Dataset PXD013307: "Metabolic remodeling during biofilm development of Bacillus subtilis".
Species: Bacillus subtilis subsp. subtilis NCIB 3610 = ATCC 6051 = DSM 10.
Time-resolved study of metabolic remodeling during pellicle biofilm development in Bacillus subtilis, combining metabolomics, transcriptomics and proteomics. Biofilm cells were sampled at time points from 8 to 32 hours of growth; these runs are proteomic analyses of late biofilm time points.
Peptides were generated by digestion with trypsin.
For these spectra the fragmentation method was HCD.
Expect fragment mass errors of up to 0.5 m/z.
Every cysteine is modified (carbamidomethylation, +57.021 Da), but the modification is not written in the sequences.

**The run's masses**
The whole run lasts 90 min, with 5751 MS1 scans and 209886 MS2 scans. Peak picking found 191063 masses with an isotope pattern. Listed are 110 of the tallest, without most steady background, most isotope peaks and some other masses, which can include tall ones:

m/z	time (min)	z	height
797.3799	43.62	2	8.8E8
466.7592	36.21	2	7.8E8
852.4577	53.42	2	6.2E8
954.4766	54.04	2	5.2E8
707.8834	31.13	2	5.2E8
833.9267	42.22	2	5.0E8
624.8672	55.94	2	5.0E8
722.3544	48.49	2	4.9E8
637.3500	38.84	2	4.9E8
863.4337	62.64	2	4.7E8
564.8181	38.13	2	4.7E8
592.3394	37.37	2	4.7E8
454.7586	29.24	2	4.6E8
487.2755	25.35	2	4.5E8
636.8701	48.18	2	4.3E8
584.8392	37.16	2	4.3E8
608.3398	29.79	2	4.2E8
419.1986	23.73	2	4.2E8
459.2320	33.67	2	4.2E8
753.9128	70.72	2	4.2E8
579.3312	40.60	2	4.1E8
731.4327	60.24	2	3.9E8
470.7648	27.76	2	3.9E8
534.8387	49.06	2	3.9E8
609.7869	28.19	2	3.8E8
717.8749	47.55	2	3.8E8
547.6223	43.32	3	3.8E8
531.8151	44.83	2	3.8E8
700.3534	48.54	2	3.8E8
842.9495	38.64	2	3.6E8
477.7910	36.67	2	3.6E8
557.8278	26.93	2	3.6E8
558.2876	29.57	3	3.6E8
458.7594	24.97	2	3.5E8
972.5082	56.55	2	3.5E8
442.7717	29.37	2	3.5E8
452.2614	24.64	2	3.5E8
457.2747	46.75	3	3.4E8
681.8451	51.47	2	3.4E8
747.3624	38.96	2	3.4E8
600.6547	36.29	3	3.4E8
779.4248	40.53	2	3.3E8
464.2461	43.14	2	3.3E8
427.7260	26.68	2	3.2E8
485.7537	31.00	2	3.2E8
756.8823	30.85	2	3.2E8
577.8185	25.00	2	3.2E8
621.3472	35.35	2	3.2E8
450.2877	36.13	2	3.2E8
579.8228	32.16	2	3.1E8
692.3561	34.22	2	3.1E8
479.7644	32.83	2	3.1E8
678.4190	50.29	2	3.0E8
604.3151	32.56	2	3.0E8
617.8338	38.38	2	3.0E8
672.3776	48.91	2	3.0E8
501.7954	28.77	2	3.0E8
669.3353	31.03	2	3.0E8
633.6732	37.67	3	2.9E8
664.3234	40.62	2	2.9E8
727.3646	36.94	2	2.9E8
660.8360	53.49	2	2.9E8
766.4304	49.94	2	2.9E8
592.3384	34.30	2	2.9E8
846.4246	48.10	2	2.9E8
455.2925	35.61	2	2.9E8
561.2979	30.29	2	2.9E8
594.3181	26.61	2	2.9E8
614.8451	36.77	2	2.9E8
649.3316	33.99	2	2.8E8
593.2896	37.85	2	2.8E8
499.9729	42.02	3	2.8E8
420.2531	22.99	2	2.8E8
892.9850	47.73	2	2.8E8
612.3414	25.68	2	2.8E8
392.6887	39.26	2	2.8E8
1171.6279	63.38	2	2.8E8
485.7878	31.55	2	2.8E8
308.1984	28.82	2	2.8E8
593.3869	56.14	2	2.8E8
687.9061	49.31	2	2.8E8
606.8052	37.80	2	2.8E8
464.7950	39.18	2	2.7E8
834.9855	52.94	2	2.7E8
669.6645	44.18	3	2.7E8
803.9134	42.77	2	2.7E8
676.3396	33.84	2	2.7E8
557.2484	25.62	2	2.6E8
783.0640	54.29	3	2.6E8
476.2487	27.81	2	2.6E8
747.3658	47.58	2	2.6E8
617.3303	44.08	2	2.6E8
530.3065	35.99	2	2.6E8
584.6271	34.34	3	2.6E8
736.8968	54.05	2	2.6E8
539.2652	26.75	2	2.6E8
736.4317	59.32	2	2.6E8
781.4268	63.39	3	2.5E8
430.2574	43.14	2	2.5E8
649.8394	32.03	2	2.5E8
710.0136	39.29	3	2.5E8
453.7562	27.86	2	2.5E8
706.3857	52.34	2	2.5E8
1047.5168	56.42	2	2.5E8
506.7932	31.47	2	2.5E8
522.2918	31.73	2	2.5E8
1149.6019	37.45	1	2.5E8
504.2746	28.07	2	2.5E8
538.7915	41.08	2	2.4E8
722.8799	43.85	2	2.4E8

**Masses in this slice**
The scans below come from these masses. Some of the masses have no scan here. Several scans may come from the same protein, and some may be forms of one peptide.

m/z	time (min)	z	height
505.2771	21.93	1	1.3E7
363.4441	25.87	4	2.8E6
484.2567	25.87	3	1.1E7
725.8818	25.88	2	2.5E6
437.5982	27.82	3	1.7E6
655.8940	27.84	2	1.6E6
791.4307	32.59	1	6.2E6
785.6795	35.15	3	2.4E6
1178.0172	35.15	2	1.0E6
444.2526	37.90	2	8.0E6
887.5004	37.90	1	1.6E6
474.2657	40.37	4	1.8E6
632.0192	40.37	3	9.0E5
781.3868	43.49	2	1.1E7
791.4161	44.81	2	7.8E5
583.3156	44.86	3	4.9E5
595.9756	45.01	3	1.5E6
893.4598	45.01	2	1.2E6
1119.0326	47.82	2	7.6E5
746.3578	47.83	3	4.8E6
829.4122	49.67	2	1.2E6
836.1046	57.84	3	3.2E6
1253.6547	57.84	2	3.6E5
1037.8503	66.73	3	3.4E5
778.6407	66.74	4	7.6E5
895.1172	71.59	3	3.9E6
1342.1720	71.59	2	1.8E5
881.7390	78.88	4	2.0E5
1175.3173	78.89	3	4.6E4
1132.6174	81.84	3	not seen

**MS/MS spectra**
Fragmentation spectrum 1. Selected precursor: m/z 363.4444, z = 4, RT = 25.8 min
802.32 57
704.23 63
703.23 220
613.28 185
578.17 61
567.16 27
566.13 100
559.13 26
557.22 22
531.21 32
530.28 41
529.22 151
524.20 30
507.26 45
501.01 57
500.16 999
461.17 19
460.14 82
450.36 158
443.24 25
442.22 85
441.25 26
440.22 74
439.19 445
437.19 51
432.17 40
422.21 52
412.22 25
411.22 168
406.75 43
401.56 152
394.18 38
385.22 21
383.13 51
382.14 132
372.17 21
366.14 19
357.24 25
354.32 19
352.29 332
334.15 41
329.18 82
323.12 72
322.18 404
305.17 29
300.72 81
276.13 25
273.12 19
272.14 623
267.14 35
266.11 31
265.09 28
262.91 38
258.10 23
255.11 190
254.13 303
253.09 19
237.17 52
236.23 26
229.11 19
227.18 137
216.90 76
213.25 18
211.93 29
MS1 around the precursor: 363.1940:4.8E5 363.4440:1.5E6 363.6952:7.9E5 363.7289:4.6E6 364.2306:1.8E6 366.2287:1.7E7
Peak identities: y2 +FR at 322.18, y3 +D at 437.19, y4 +E at 566.13, y5 +H at 703.23, y5++ at 352.29, y6 +V at 802.32, y6++ at 401.56, y7++ +P at 450.36, y7+++ at 300.72, b2 +RP at 254.13, b3 +Q at 382.14, b4 +G at 439.19, b4-NH3 at 422.21, a4 at 411.22, b4 iso1 at 440.22, y4 iso1 at 567.16, y5 iso1 at 704.23
Putative peptide: RPQGIPVHEDFR
ID confidence: high
Source protein: Putative NADP-dependent oxidoreductase YfmJ (yfmJ, O34812)

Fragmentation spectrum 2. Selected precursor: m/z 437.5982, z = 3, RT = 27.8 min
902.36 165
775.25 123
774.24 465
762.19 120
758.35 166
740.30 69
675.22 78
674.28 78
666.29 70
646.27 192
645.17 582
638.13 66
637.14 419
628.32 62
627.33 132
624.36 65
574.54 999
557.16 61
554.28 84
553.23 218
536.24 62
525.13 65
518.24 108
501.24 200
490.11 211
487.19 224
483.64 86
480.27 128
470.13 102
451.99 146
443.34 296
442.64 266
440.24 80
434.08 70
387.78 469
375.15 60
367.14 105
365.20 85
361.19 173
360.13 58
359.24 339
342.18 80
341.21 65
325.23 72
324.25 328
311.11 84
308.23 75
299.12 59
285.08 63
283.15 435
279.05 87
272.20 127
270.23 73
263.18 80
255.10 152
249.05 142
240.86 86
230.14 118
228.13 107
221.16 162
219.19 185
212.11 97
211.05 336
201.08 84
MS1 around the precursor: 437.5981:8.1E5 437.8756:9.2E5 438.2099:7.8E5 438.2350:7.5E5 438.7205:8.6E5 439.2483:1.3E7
Peak identities: y2 +PR at 272.20, y3 +S at 359.24, y4 +Q at 487.19, y5 +S at 574.54, y6 +A at 645.17, y7 +L at 758.35, b2 +TK at 230.14, b4 +PL at 440.24, b5 +I at 553.23, b6 +L at 666.29, y2-NH3 at 255.10, y3-H2O at 341.21, y3-NH3 at 342.18, y4-NH3 at 470.13, y5-NH3 at 557.16, y7-H2O at 740.30, b5-NH3 at 536.24, a3 at 299.12, y3 iso1 at 360.13, b5 iso1 at 554.28, y6 iso1 at 646.27
Putative peptide: TKPLILASQSPR
ID confidence: high
Source protein: dTTP/UTP pyrophosphatase (maf, Q02169)

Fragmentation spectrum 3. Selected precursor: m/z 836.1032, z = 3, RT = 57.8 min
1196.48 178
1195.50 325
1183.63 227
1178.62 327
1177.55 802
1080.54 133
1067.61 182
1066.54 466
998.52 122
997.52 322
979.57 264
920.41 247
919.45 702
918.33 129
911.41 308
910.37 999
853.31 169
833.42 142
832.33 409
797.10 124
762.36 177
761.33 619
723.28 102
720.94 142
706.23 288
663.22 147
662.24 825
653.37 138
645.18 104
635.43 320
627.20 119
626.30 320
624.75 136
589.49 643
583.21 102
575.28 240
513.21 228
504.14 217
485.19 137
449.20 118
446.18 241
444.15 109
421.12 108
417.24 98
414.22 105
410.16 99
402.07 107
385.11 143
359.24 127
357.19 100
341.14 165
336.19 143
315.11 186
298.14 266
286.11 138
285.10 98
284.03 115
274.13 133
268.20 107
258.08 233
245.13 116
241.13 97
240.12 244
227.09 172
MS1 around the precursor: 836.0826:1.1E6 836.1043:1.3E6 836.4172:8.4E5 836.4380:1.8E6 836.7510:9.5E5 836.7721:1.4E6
Peak identities: y3 +ALR at 359.24, y4 +S at 446.18, y5 +E at 575.28, y6 +S at 662.24, y7 +V at 761.33, y8 +A at 832.33, y9 +S at 919.45, y10 +F at 1066.54, y11 +E at 1195.50, b4 at 414.22, b5 +V at 513.21, b6 +I at 626.30, b9 +GNL at 910.37, b11 +SW at 1183.63, b13++ +QE at 720.94, y3-H2O at 341.14, y12-H2O++ at 653.37, b3-NH3 at 284.03, b10-H2O at 979.57, b11-H2O++ at 583.21, a5 at 485.19, b10 or y18++ at 997.52, b6 iso1 at 627.20, y6 iso1 at 663.22, y7 iso1 at 762.36, y8 iso1 at 833.42, b9 iso1 at 911.41, y9 iso1 at 920.41, y10 iso1 at 1067.61, y11 iso1 at 1196.48
Putative peptide: KGDIVIGNLSWQEFSAVSESALR
ID confidence: high
Source protein: Putative NADP-dependent oxidoreductase YfmJ (yfmJ, O34812)

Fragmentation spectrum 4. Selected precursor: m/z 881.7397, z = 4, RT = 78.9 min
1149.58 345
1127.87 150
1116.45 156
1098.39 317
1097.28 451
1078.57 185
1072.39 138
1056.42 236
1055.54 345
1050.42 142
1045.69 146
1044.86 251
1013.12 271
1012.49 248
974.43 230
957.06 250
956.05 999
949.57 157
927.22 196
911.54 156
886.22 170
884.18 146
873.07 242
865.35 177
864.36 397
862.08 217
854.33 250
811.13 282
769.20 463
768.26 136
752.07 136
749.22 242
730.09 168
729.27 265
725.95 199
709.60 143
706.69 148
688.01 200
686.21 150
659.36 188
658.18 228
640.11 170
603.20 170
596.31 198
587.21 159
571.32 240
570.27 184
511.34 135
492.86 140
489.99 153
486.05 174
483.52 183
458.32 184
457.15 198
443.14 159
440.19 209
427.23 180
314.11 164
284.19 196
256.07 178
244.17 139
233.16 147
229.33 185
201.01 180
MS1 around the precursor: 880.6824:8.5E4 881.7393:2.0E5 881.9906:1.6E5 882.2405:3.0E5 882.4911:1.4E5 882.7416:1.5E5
Peak identities: y2 +PK at 244.17, y4 +GR at 457.15, y5 +I at 570.27, y8 +LLD at 911.54, y17++ at 927.22, y21++ at 1097.28, b6 at 658.18, b7 +A at 729.27, b10++ +PAS at 492.86, b11 +A at 1055.54, b11 iso1 at 1056.42
Putative peptide: KIDTSLAPASAYLGILGMTGLTAYFGLLDIGRPK
ID confidence: high
Source protein: Putative NADP-dependent oxidoreductase YfmJ (yfmJ, O34812)

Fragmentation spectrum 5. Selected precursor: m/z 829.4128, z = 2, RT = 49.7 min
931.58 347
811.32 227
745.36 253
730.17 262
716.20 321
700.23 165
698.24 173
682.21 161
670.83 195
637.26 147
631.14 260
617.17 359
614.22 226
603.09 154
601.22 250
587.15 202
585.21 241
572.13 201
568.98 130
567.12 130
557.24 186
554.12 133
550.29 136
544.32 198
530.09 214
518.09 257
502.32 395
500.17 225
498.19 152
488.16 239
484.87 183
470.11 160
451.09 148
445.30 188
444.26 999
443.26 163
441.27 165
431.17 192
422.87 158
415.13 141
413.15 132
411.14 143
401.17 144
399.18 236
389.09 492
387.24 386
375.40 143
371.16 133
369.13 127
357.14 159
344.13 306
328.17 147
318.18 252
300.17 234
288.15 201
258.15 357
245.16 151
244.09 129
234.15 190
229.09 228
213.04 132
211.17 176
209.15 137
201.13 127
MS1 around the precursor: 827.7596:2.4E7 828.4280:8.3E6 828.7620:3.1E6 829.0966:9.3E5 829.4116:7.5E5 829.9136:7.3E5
Peak identities: y2 +SK at 234.15, y4 +PI at 444.26, y5 +L at 557.24, y6 +G at 614.22, y7 +M at 745.36, y8++ +V at 422.87, y9 +S at 931.58, b2 +ID at 229.09, b4 +GD at 401.17, b2-H2O at 211.17, a2 at 201.13, a3 at 258.15, y4 iso1 at 445.30
Putative peptide: IDGDYYSVMGLPISK
ID confidence: low
Alternatives: IDGDYYSVMGIPISK [low]
Mass alone cannot separate the I and L versions.
Source protein: dTTP/UTP pyrophosphatase (maf, Q02169)

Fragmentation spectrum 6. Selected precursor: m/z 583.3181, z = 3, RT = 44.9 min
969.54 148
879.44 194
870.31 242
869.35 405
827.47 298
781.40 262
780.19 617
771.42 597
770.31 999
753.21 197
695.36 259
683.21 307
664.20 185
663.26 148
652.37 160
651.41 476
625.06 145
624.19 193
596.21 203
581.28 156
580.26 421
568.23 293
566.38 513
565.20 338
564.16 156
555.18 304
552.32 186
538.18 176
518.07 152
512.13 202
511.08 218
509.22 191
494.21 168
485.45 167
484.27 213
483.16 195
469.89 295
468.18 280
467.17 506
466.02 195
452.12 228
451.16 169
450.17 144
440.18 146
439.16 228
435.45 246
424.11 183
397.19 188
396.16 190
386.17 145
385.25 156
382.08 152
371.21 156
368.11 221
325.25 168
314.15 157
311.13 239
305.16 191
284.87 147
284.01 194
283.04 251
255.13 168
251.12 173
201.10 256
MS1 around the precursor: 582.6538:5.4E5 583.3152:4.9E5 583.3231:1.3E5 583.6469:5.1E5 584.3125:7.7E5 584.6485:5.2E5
Peak identities: no ion series assigned
Putative peptide: unknown

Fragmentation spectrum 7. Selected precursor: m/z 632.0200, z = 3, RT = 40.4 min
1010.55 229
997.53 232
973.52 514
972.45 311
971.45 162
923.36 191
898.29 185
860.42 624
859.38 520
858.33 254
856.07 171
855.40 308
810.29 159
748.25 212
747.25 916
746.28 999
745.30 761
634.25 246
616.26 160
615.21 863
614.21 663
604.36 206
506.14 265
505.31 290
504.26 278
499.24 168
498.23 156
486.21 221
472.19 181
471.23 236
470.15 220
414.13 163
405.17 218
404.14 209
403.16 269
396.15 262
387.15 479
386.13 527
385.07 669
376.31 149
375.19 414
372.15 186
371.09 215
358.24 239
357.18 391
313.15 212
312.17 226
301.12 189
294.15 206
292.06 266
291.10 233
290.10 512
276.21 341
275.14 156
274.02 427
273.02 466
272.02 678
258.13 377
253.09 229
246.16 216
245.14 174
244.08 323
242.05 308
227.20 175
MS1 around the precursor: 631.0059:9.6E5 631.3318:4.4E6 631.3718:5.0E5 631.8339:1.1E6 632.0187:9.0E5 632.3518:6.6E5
Peak identities: y8 at 898.29, y9 +V at 997.53, y17++ at 855.40, b3 +ALS at 272.02, b17++ at 810.29, a3 at 244.08, y9++ or b11++ at 499.24
Putative peptide: ALSGGVIAEVVSDGNHLKK
ID confidence: fairly high
Source protein: Putative NADP-dependent oxidoreductase YfmJ (yfmJ, O34812)

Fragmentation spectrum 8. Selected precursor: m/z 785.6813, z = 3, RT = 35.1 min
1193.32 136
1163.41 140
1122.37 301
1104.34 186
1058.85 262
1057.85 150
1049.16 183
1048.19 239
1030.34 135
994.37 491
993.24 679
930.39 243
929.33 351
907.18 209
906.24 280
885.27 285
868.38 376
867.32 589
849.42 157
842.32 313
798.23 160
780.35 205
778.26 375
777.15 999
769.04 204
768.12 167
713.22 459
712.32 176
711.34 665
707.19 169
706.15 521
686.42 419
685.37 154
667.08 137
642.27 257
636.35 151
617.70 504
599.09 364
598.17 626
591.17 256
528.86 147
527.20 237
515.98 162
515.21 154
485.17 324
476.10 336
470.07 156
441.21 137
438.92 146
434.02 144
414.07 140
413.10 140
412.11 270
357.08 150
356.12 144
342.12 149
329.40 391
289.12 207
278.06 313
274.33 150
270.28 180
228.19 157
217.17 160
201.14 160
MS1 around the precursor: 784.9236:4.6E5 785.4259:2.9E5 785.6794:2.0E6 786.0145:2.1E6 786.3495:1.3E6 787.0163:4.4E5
Peak identities: y4 at 476.10, y5 +D at 591.17, y6 +D at 706.15, y7 +A at 777.15, y8 +E at 906.24, y9 +S at 993.24, y10 +E at 1122.37, y11 +A at 1193.32, b4 at 470.07, b5 +G at 527.20, b6 +A at 598.17, b7 +I at 711.34, b8 +S at 798.23, b9 +S at 885.27, b12++ +YNA at 617.70, y10-H2O at 1104.34, b9-H2O at 867.32, b10-H2O at 1030.34, y6 iso1 at 707.19, b7 iso1 at 712.32, y7 iso1 at 778.26, b9-H2O iso1 at 868.38, y8 iso1 at 907.18, y9 iso1 at 994.37
Putative peptide: IPVCGAISSYNAESEADDM(+15.99)GPR
ID confidence: high
Source protein: Putative NADP-dependent oxidoreductase YfmJ (yfmJ, O34812)

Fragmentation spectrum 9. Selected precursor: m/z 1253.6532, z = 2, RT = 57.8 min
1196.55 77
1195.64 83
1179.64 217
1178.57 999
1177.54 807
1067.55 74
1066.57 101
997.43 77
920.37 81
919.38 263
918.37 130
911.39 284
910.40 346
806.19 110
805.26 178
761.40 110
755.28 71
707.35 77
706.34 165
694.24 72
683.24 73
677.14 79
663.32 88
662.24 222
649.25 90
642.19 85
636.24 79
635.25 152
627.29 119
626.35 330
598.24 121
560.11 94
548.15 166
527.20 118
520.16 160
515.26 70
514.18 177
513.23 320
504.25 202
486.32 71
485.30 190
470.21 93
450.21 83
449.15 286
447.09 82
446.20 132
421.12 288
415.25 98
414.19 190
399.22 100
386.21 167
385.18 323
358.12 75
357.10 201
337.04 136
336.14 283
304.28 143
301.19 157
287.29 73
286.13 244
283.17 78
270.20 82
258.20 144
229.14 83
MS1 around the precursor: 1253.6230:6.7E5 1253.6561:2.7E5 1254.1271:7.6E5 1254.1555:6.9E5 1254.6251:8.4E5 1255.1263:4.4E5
Same neutral mass as scan 3, at another charge and at about the same time. Recurring here: scan 3's b6, b9, y4, y6, y7, y9, y10 and y11.
Peak identities: y4 at 446.20, y6 +SE at 662.24, y7 +V at 761.40, y9 +SA at 919.38, y10 +F at 1066.57, y11 +E at 1195.64, y13++ +WQ at 755.28, b3 +KGD at 301.19, b4 +I at 414.19, b5 +V at 513.23, b6 +I at 626.35, b7 +G at 683.24, b9 +NL at 910.40, y2-H2O at 270.20, y11-H2O at 1177.54, b3-H2O at 283.17, a5 at 485.30, y11++ or a6 at 598.24, b6 iso1 at 627.29, y6 iso1 at 663.32, y9 iso1 at 920.37, y10 iso1 at 1067.55, y11 iso1 at 1196.55
Putative peptide: KGDIVIGNLSWQEFSAVSESALR
ID confidence: high
Source protein: Putative NADP-dependent oxidoreductase YfmJ (yfmJ, O34812)

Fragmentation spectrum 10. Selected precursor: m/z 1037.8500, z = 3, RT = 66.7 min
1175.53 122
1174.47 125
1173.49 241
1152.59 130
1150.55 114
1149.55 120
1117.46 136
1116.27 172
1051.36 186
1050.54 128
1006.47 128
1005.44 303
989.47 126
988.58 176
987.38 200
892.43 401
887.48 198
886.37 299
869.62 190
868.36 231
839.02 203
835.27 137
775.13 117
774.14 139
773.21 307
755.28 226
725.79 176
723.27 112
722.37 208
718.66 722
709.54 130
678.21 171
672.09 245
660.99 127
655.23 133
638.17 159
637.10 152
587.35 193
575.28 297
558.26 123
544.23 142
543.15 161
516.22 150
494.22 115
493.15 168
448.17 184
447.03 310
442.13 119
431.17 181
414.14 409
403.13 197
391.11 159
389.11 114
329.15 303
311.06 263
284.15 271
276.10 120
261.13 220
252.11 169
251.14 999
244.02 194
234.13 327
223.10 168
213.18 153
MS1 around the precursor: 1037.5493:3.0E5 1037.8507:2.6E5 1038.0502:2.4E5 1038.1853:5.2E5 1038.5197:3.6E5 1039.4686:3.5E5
Peak identities: y2 +NK at 261.13, y4 +GE at 447.03, y5 +K at 575.28, y6 +F at 722.37, y7 +L at 835.27, y8 +G at 892.43, y9 +L at 1005.44, y10 +F at 1152.59, y13++ +PDA at 718.66, b2 +LH at 251.14, b3 +Y at 414.14, b4 +E at 543.15, b6 +ET at 773.21, b7 +I at 886.37, b8 +T at 987.38, b10 +EG at 1173.49, b10++ at 587.35, b14++ at 839.02, y2-NH3 at 244.02, y5-NH3 at 558.26, b6-H2O at 755.28, b7-H2O at 868.36, a2 at 223.10, y6 iso1 at 723.27, b6 iso1 at 774.14, y9 iso1 at 1006.47, b10 iso1 at 1174.47
Putative peptide: LHYEETITEGFENIPDAFLGLFKGENK
ID confidence: high
Source protein: Putative NADP-dependent oxidoreductase YfmJ (yfmJ, O34812)

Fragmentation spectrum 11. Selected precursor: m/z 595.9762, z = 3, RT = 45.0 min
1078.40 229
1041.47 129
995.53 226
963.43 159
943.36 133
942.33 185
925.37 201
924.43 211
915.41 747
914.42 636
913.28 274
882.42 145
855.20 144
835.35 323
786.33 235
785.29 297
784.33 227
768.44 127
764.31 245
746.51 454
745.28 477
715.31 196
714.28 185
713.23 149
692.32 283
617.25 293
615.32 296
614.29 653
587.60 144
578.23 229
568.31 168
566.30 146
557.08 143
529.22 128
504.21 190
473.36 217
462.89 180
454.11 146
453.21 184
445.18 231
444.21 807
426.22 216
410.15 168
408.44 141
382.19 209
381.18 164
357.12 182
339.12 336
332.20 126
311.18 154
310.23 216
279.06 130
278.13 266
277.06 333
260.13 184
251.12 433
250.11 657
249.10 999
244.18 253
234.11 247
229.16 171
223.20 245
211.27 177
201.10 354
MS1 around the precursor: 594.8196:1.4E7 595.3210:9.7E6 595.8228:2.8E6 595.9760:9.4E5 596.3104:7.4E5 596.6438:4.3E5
Peak identities: y2 +SK at 234.11, y4 +PI at 444.21, y6 +GL at 614.29, y7 +M at 745.28, y13++ at 715.31, b3 +KID at 357.12, b5 +GD at 529.22, b6 +Y at 692.32, b8 +YS at 942.33, b9 +V at 1041.47, y4-H2O at 426.22, b3-H2O at 339.12, y4 iso1 at 445.18, b8 iso1 at 943.36
Putative peptide: KIDGDYYSVMGLPISK
ID confidence: low
Alternatives: KIDGDYYSVMGIPISK [low]
Mass alone cannot separate the I and L versions.
Source protein: dTTP/UTP pyrophosphatase (maf, Q02169)

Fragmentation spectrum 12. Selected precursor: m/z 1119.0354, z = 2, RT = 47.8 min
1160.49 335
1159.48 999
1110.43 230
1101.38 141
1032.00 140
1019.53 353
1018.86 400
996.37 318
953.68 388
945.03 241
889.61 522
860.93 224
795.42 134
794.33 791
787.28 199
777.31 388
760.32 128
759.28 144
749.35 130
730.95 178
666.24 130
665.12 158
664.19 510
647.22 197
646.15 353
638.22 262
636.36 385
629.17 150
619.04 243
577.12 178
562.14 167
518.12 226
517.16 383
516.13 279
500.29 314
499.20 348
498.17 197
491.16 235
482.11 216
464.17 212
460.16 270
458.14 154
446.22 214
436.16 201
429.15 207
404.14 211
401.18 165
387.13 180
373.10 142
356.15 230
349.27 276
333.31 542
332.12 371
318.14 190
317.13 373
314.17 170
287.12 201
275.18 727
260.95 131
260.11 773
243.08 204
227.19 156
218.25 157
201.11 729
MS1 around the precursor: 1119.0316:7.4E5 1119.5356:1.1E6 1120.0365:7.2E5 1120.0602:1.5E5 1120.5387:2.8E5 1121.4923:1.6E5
Peak identities: y3 +GAK at 275.18, y4 +E at 404.14, y5 +S at 491.16, y6 +F at 638.22, y7 +R at 794.33, y9 +SD at 996.37, y10 +Y at 1159.48, y13++ +VSD at 730.95, y14++ +I at 787.28, y15++ +F at 860.93, y16++ +G at 889.61, y17++ +Q at 953.68, y18++ +M at 1018.86, b2 +SL at 201.11, b3 +M at 332.12, b4 +Q at 460.16, b5 +G at 517.16, b6 +F at 664.19, b7 +I at 777.31, y4-NH3 at 387.13, b3-H2O at 314.17, b5-H2O at 499.20, b6-H2O at 646.15, b7-H2O at 759.28, a7 at 749.35, b6 iso1 at 665.12, y7 iso1 at 795.42, y10 iso1 at 1160.49
Putative peptide: SLMQGFIVSDYSDRFSEGAK
ID confidence: high
Source protein: Putative NADP-dependent oxidoreductase YfmJ (yfmJ, O34812)

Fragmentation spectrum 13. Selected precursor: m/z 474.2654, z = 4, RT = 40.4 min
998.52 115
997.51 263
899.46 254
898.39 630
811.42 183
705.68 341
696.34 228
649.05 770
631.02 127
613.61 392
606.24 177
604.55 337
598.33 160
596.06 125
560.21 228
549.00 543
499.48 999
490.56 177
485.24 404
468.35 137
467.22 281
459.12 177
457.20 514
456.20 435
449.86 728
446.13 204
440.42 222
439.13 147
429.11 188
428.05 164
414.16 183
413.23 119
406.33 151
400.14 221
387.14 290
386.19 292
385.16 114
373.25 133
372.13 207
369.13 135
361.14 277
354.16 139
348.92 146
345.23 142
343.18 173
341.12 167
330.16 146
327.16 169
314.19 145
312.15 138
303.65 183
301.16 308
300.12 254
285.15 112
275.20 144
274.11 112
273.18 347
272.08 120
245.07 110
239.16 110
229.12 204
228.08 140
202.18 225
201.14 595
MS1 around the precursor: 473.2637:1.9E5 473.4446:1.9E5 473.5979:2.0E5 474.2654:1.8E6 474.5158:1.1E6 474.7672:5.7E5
Same neutral mass as scan 7, in a different charge state and at about the same time. Recurring here: scan 7's b3, y8 and y9.
Peak identities: y2 +KK at 275.20, y6 at 696.34, y6++ at 348.92, y7 +D at 811.42, y7++ at 406.33, y8 +S at 898.39, y9 +V at 997.51, y9++ at 499.48, y10++ +V at 549.00, y11++ +E at 613.61, y12++ +A at 649.05, y13++ +I at 705.68, b3 +ALS at 272.08, b5 +GG at 386.19, b6 +V at 485.24, b7 +I at 598.33, b6-H2O at 467.22, a4 at 301.16, y8 iso1 at 899.46, y9 iso1 at 998.52
Putative peptide: ALSGGVIAEVVSDGNHLKK
ID confidence: high
Source protein: Putative NADP-dependent oxidoreductase YfmJ (yfmJ, O34812)

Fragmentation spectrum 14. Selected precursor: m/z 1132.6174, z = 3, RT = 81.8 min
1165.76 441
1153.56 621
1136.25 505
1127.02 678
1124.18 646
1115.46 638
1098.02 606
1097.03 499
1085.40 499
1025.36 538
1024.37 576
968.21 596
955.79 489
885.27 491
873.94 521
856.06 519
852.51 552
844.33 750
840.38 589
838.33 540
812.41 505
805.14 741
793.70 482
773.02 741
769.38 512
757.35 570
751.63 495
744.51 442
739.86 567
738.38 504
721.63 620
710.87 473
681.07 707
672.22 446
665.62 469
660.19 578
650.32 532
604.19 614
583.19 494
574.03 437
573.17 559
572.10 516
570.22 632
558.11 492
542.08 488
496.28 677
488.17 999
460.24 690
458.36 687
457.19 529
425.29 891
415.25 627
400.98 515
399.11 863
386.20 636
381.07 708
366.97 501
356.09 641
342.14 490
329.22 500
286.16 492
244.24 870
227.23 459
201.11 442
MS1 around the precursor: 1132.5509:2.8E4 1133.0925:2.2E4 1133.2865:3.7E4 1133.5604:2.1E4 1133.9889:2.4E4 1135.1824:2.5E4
Compared with scan 4, the neutral mass is about 128.10 Da lighter. Recurring here: scan 4's y2, y4, y5 and y21++.
Peak identities: y2 +PK at 244.24, y4 +GR at 457.19, y5 +I at 570.22, y10 at 1115.46, y18++ at 955.79, y21++ +GIL at 1097.03, y22++ +L at 1153.56, b21++ at 1024.37, b8 or y22+++ at 769.38, b17++ or b9-H2O at 838.33
Putative peptide: IDTSLAPASAYLGILGMTGLTAYFGLLDIGRPK
ID confidence: fairly high
Source protein: Putative NADP-dependent oxidoreductase YfmJ (yfmJ, O34812)

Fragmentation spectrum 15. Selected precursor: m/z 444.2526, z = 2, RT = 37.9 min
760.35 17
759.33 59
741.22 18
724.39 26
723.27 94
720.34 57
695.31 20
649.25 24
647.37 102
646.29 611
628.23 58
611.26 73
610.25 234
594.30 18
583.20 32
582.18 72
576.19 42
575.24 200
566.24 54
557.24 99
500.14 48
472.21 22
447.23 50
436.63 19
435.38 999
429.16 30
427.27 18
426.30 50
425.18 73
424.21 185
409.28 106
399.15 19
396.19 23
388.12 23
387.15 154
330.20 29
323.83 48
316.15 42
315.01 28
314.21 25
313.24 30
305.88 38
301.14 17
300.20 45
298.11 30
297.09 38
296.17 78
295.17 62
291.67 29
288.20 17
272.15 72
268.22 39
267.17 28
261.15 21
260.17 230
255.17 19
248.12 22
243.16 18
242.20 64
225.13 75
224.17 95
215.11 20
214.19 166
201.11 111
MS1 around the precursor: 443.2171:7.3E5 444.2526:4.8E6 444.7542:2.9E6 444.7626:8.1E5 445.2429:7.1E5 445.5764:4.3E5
Peak identities: y2 +LK at 260.17, y4 +EW at 575.24, y5 +A at 646.29, y6 +L at 759.33, b3 +QLA at 313.24, y3-NH3 at 429.16, y4-H2O at 557.24, b2-H2O at 224.17, b3-H2O at 295.17, b3-NH3 at 296.17, b4-H2O at 424.21, b5-H2O at 610.25, b6-H2O at 723.27, a2 at 214.19, precursor-H2O++ at 435.38, y4 iso1 at 576.19, y5 iso1 at 647.37, y6 iso1 at 760.35
Putative peptide: QLAEWLK
ID confidence: high
Source protein: Putative NADP-dependent oxidoreductase YfmJ (yfmJ, O34812)

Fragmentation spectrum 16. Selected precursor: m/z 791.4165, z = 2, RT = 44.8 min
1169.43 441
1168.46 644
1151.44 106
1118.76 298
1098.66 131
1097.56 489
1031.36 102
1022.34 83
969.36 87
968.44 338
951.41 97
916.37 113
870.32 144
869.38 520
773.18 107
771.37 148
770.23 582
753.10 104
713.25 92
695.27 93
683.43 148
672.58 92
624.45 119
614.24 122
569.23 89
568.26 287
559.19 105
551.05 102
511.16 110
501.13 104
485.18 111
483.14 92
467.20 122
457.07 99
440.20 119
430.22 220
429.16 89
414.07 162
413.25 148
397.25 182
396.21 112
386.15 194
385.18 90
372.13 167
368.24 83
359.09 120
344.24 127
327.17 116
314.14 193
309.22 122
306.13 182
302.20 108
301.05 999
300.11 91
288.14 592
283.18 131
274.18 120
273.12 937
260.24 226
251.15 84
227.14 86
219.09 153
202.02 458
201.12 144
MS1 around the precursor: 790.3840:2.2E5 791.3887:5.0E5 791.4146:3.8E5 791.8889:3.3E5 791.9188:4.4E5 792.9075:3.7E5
Peak identities: y2 +LK at 260.24, y3 +H at 397.25, y4 +N at 511.16, y5 +G at 568.26, y6 +D at 683.43, y7 +S at 770.23, y8 +V at 869.38, y9 +V at 968.44, y10 +E at 1097.56, y11 +A at 1168.46, b3 +SGG at 202.02, b4 +V at 301.05, b5 +I at 414.07, b6 +A at 485.18, b7 +E at 614.24, b8 +V at 713.25, y9-NH3 at 951.41, b4-H2O at 283.18, b5-H2O at 396.21, b6-H2O at 467.20, b8-H2O at 695.27, a4 at 273.12, a5 at 386.15, y5 iso1 at 569.23, y7 iso1 at 771.37, y8 iso1 at 870.32, y9 iso1 at 969.36, y10 iso1 at 1098.66, y11 iso1 at 1169.43
Putative peptide: SGGVIAEVVSDGNHLK
ID confidence: high
Source protein: Putative NADP-dependent oxidoreductase YfmJ (yfmJ, O34812)

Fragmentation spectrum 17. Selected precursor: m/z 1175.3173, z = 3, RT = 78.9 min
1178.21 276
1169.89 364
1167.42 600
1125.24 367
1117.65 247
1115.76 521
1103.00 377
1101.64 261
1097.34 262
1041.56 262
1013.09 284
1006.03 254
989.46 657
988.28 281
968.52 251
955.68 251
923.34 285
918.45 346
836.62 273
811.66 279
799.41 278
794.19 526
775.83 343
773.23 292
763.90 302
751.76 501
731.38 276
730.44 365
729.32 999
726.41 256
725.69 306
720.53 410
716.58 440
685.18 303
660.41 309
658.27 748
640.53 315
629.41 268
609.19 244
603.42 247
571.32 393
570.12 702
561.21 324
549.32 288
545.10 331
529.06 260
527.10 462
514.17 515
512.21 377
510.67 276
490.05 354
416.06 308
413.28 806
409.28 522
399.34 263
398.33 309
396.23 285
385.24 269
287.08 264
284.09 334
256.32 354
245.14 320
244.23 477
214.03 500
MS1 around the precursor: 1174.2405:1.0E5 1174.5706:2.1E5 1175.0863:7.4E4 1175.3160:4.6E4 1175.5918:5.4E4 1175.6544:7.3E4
Same neutral mass as scan 4, in a different charge state and at about the same time. Recurring here: scan 4's b6, b7, y2, y5 and y21++.
Peak identities: y2 +PK at 244.23, y5 +IGR at 570.12, y6 +D at 685.18, y9 +GLL at 968.52, y10 +F at 1115.76, y18++ at 955.68, y21++ +GIL at 1097.34, b5 at 545.10, b6 +L at 658.27, b7 +A at 729.32, b17++ at 836.62, a2 at 214.03, b7 iso1 at 730.44
Putative peptide: KIDTSLAPASAYLGILGMTGLTAYFGLLDIGRPK
ID confidence: fairly high
Source protein: Putative NADP-dependent oxidoreductase YfmJ (yfmJ, O34812)

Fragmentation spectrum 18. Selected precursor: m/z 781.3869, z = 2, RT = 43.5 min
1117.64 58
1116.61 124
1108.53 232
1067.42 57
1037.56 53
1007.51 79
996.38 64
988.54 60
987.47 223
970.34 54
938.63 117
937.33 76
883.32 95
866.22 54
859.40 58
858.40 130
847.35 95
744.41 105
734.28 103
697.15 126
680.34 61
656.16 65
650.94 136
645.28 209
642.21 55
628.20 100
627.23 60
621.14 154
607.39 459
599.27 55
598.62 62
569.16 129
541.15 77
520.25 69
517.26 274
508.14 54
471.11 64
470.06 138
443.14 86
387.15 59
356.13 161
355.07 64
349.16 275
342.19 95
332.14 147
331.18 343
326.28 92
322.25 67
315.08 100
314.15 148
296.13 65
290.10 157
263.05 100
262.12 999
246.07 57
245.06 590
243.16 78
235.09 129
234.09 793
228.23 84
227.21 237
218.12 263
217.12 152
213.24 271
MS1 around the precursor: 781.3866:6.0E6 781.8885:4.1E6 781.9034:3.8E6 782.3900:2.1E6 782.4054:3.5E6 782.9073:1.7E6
Peak identities: y2 +AK at 218.12, y3 +L at 331.18, y4 +W at 517.26, y5 +Q at 645.28, y6 +V at 744.41, y7 +N at 858.40, y8 +E at 987.47, y9 +E at 1116.61, y10++ +P at 607.39, y11++ +S at 650.94, b2 +NF at 262.12, b3 +S at 349.16, y3-NH3 at 314.15, y5-H2O at 627.23, y5-NH3 at 628.20, b2-NH3 at 245.06, a2 at 234.09, y7 iso1 at 859.40, y8 iso1 at 988.54, y9 iso1 at 1117.64
Putative peptide: NFSPEENVQWLAK
ID confidence: high
Source protein: dTTP/UTP pyrophosphatase (maf, Q02169)

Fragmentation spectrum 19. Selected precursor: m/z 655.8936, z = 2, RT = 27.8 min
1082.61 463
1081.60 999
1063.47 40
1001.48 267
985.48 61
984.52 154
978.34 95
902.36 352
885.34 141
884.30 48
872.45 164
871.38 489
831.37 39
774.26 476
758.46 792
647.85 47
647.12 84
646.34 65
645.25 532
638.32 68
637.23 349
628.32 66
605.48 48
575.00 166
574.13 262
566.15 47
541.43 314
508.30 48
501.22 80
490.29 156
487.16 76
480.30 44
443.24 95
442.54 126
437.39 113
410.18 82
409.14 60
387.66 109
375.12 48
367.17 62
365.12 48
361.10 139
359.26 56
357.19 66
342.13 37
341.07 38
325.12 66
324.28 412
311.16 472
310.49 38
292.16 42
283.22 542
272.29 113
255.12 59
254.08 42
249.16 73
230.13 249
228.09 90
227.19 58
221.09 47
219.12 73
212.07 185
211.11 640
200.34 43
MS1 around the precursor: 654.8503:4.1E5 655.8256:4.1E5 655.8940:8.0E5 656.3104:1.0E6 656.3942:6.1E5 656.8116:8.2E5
The same neutral mass as scan 2, at another charge and at about the same time. The peaks in common include that scan's b2, y2, y3, y4, y5, y6 and y7.
Peak identities: y2 +PR at 272.29, y3 +S at 359.26, y4 +Q at 487.16, y5 +S at 574.13, y6 +A at 645.25, y7 +L at 758.46, y8 +I at 871.38, y9 +L at 984.52, y10 +P at 1081.60, y10++ at 541.43, y11++ +K at 605.48, b2 +TK at 230.13, y2-H2O at 254.08, y2-NH3 at 255.12, y3-H2O at 341.07, y6-NH3 at 628.32, y10-H2O at 1063.47, precursor-H2O++ at 647.12, y6 iso1 at 646.34, y8 iso1 at 872.45, y9 iso1 at 985.48, y10 iso1 at 1082.61
Putative peptide: TKPLILASQSPR
ID confidence: high
Source protein: dTTP/UTP pyrophosphatase (maf, Q02169)

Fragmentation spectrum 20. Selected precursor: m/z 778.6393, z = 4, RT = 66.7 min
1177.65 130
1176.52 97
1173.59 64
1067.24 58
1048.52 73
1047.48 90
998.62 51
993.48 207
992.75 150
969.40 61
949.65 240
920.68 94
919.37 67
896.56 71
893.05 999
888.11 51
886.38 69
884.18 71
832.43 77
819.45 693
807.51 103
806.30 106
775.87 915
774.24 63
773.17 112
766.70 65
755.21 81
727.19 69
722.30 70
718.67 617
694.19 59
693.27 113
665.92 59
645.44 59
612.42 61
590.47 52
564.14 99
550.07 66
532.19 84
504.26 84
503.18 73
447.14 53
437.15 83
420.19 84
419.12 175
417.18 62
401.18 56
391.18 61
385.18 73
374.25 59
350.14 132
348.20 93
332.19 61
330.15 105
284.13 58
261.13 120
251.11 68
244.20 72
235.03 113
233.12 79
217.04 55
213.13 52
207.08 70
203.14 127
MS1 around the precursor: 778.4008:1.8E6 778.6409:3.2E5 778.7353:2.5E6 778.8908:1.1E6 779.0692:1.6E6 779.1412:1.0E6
Same neutral mass as scan 10, in a different charge state and at about the same time. Recurring here: scan 10's b2, b7, b10, y2, y4, y6 and y13++.
Peak identities: y2 +NK at 261.13, y4 +GE at 447.14, y6 +FK at 722.30, y11++ at 612.42, y13++ +PD at 718.67, y16++ +ENI at 896.56, y18++ +GF at 998.62, b2 +LH at 251.11, b7 at 886.38, b10 +TEG at 1173.59, y2-NH3 at 244.20, b2-H2O at 233.12, b6-H2O at 755.21, b8-H2O at 969.40, b6 or b13-H2O++ at 773.17
Putative peptide: LHYEETITEGFENIPDAFLGLFKGENK
ID confidence: high
Source protein: Putative NADP-dependent oxidoreductase YfmJ (yfmJ, O34812)

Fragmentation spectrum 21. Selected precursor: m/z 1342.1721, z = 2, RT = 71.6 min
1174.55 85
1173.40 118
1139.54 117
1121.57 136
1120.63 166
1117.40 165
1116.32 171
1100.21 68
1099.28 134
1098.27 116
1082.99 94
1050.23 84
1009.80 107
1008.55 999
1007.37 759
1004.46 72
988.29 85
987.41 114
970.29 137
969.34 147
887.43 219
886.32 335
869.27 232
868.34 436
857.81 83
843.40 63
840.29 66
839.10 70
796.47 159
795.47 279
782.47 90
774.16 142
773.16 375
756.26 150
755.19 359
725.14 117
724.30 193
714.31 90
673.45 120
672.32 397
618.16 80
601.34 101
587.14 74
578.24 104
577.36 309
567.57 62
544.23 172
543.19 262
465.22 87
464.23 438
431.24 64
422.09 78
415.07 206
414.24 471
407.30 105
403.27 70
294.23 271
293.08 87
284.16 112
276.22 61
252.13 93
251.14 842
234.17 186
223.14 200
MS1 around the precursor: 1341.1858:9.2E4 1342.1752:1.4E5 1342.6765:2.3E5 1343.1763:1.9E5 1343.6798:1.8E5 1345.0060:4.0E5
Relative to scan 20, the neutral mass is about 428.20 Da lighter. The peaks in common include that scan's b2, b7 and b10. Shifted by that mass: scan 20's y6 to 294.23 (y2 here).
Peak identities: y2 +FK at 294.23, y3 +L at 407.30, y4 +G at 464.23, y5 +L at 577.36, y6 +F at 724.30, y7 +A at 795.47, y9 +PD at 1007.37, y10 +I at 1120.63, y11++ +N at 618.16, b2 +LH at 251.14, b3 +Y at 414.24, b4 +E at 543.19, b5 +E at 672.32, b6 +T at 773.16, b7 +I at 886.32, b8 +T at 987.41, b9 +E at 1116.32, b10 +G at 1173.40, b13++ +FEN at 782.47, b14++ +I at 839.10, y2-H2O at 276.22, b6-H2O at 755.19, b7-H2O at 868.34, b8-H2O at 969.34, a2 at 223.14, y4 iso1 at 465.22, y5 iso1 at 578.24, b5 iso1 at 673.45, y6 iso1 at 725.14, b6-H2O iso1 at 756.26, b6 iso1 at 774.16, y7 iso1 at 796.47, b7-H2O iso1 at 869.27, b7 iso1 at 887.43, b8 iso1 at 988.29, y10 iso1 at 1121.57, b10 iso1 at 1174.55
Putative peptide: LHYEETITEGFENIPDAFLGLFK
ID confidence: high
Source protein: Putative NADP-dependent oxidoreductase YfmJ (yfmJ, O34812)

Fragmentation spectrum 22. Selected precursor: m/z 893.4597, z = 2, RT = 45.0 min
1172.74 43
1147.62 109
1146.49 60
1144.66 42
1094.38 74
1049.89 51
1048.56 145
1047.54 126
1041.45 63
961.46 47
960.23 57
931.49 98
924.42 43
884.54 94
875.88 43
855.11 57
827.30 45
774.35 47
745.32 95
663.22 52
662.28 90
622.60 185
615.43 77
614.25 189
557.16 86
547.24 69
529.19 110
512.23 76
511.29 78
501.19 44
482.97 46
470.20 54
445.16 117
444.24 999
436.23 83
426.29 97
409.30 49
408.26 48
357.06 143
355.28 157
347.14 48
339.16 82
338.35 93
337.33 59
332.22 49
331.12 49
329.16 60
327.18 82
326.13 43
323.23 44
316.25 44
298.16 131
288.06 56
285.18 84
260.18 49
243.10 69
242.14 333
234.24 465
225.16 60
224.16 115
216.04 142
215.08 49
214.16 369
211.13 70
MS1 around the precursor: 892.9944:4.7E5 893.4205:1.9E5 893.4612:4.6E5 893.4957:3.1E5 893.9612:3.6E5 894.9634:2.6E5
Peak identities: y2 +SK at 234.24, y3 +I at 347.14, y4 +P at 444.24, y5 +L at 557.16, y6 +G at 614.25, y7 +M at 745.32, y9 +SV at 931.49, b2 +KI at 242.14, b3 +D at 357.06, b5 +GD at 529.19, b9 at 1041.45, y2-H2O at 216.04, y4-H2O at 426.29, b2-H2O at 224.16, b5-H2O at 511.29, b8-H2O at 924.42, a2 at 214.16, a5 at 501.19, a7 at 827.30, precursor-H2O++ at 884.54, y4 iso1 at 445.16, y6 iso1 at 615.43
Putative peptide: KIDGDYYSVMGLPISK
ID confidence: low
Alternatives: KIDGDYYSVMGIPISK [low]
Mass alone cannot separate the I and L versions.
Source protein: dTTP/UTP pyrophosphatase (maf, Q02169)

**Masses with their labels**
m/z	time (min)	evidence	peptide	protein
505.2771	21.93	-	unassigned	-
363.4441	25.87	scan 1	RPQGIPVHEDFR	yfmJ
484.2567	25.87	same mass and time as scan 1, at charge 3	RPQGIPVHEDFR	yfmJ
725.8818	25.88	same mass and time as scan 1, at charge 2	RPQGIPVHEDFR	yfmJ
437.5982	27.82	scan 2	TKPLILASQSPR	maf
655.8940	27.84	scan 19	TKPLILASQSPR	maf
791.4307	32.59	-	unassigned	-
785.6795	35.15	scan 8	IPVCGAISSYNAESEADDM(+15.99)GPR	yfmJ
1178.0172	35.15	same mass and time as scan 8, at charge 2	IPVCGAISSYNAESEADDM(+15.99)GPR	yfmJ
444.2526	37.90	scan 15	QLAEWLK	yfmJ
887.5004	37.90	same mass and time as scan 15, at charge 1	QLAEWLK	yfmJ
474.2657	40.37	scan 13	ALSGGVIAEVVSDGNHLKK	yfmJ
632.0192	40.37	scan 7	ALSGGVIAEVVSDGNHLKK	yfmJ
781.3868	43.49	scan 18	NFSPEENVQWLAK	maf
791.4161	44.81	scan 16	SGGVIAEVVSDGNHLK	yfmJ
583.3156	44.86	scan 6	unassigned	-
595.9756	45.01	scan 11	KIDGDYYSVMGLPISK (I or L uncertain)	maf
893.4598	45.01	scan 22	KIDGDYYSVMGLPISK (I or L uncertain)	maf
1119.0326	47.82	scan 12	SLMQGFIVSDYSDRFSEGAK	yfmJ
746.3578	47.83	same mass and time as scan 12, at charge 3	SLMQGFIVSDYSDRFSEGAK	yfmJ
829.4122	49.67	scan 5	IDGDYYSVMGLPISK (I or L uncertain)	maf
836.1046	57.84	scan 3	KGDIVIGNLSWQEFSAVSESALR	yfmJ
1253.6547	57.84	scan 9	KGDIVIGNLSWQEFSAVSESALR	yfmJ
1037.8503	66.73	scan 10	LHYEETITEGFENIPDAFLGLFKGENK	yfmJ
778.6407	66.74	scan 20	LHYEETITEGFENIPDAFLGLFKGENK	yfmJ
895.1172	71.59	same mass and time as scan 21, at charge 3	LHYEETITEGFENIPDAFLGLFK	yfmJ
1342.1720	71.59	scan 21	LHYEETITEGFENIPDAFLGLFK	yfmJ
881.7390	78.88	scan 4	KIDTSLAPASAYLGILGMTGLTAYFGLLDIGRPK	yfmJ
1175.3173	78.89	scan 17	KIDTSLAPASAYLGILGMTGLTAYFGLLDIGRPK	yfmJ
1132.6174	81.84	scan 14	IDTSLAPASAYLGILGMTGLTAYFGLLDIGRPK	yfmJ

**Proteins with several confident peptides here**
- Scans 1, 3, 4, 7, 8, 9, 10, 12, 13, 14, 15, 16, 17, 20 and 21: 11 peptides of Putative NADP-dependent oxidoreductase YfmJ (yfmJ, O34812). These scans cover residues 13-24, 70-144, 241-262, 272-298 and 302-328 of its 339 residues.
- Scans 2, 5, 11, 18, 19 and 22: 4 peptides of dTTP/UTP pyrophosphatase (maf, Q02169). These scans cover residues 2-13, 39-51 and 162-177 of its 189 residues.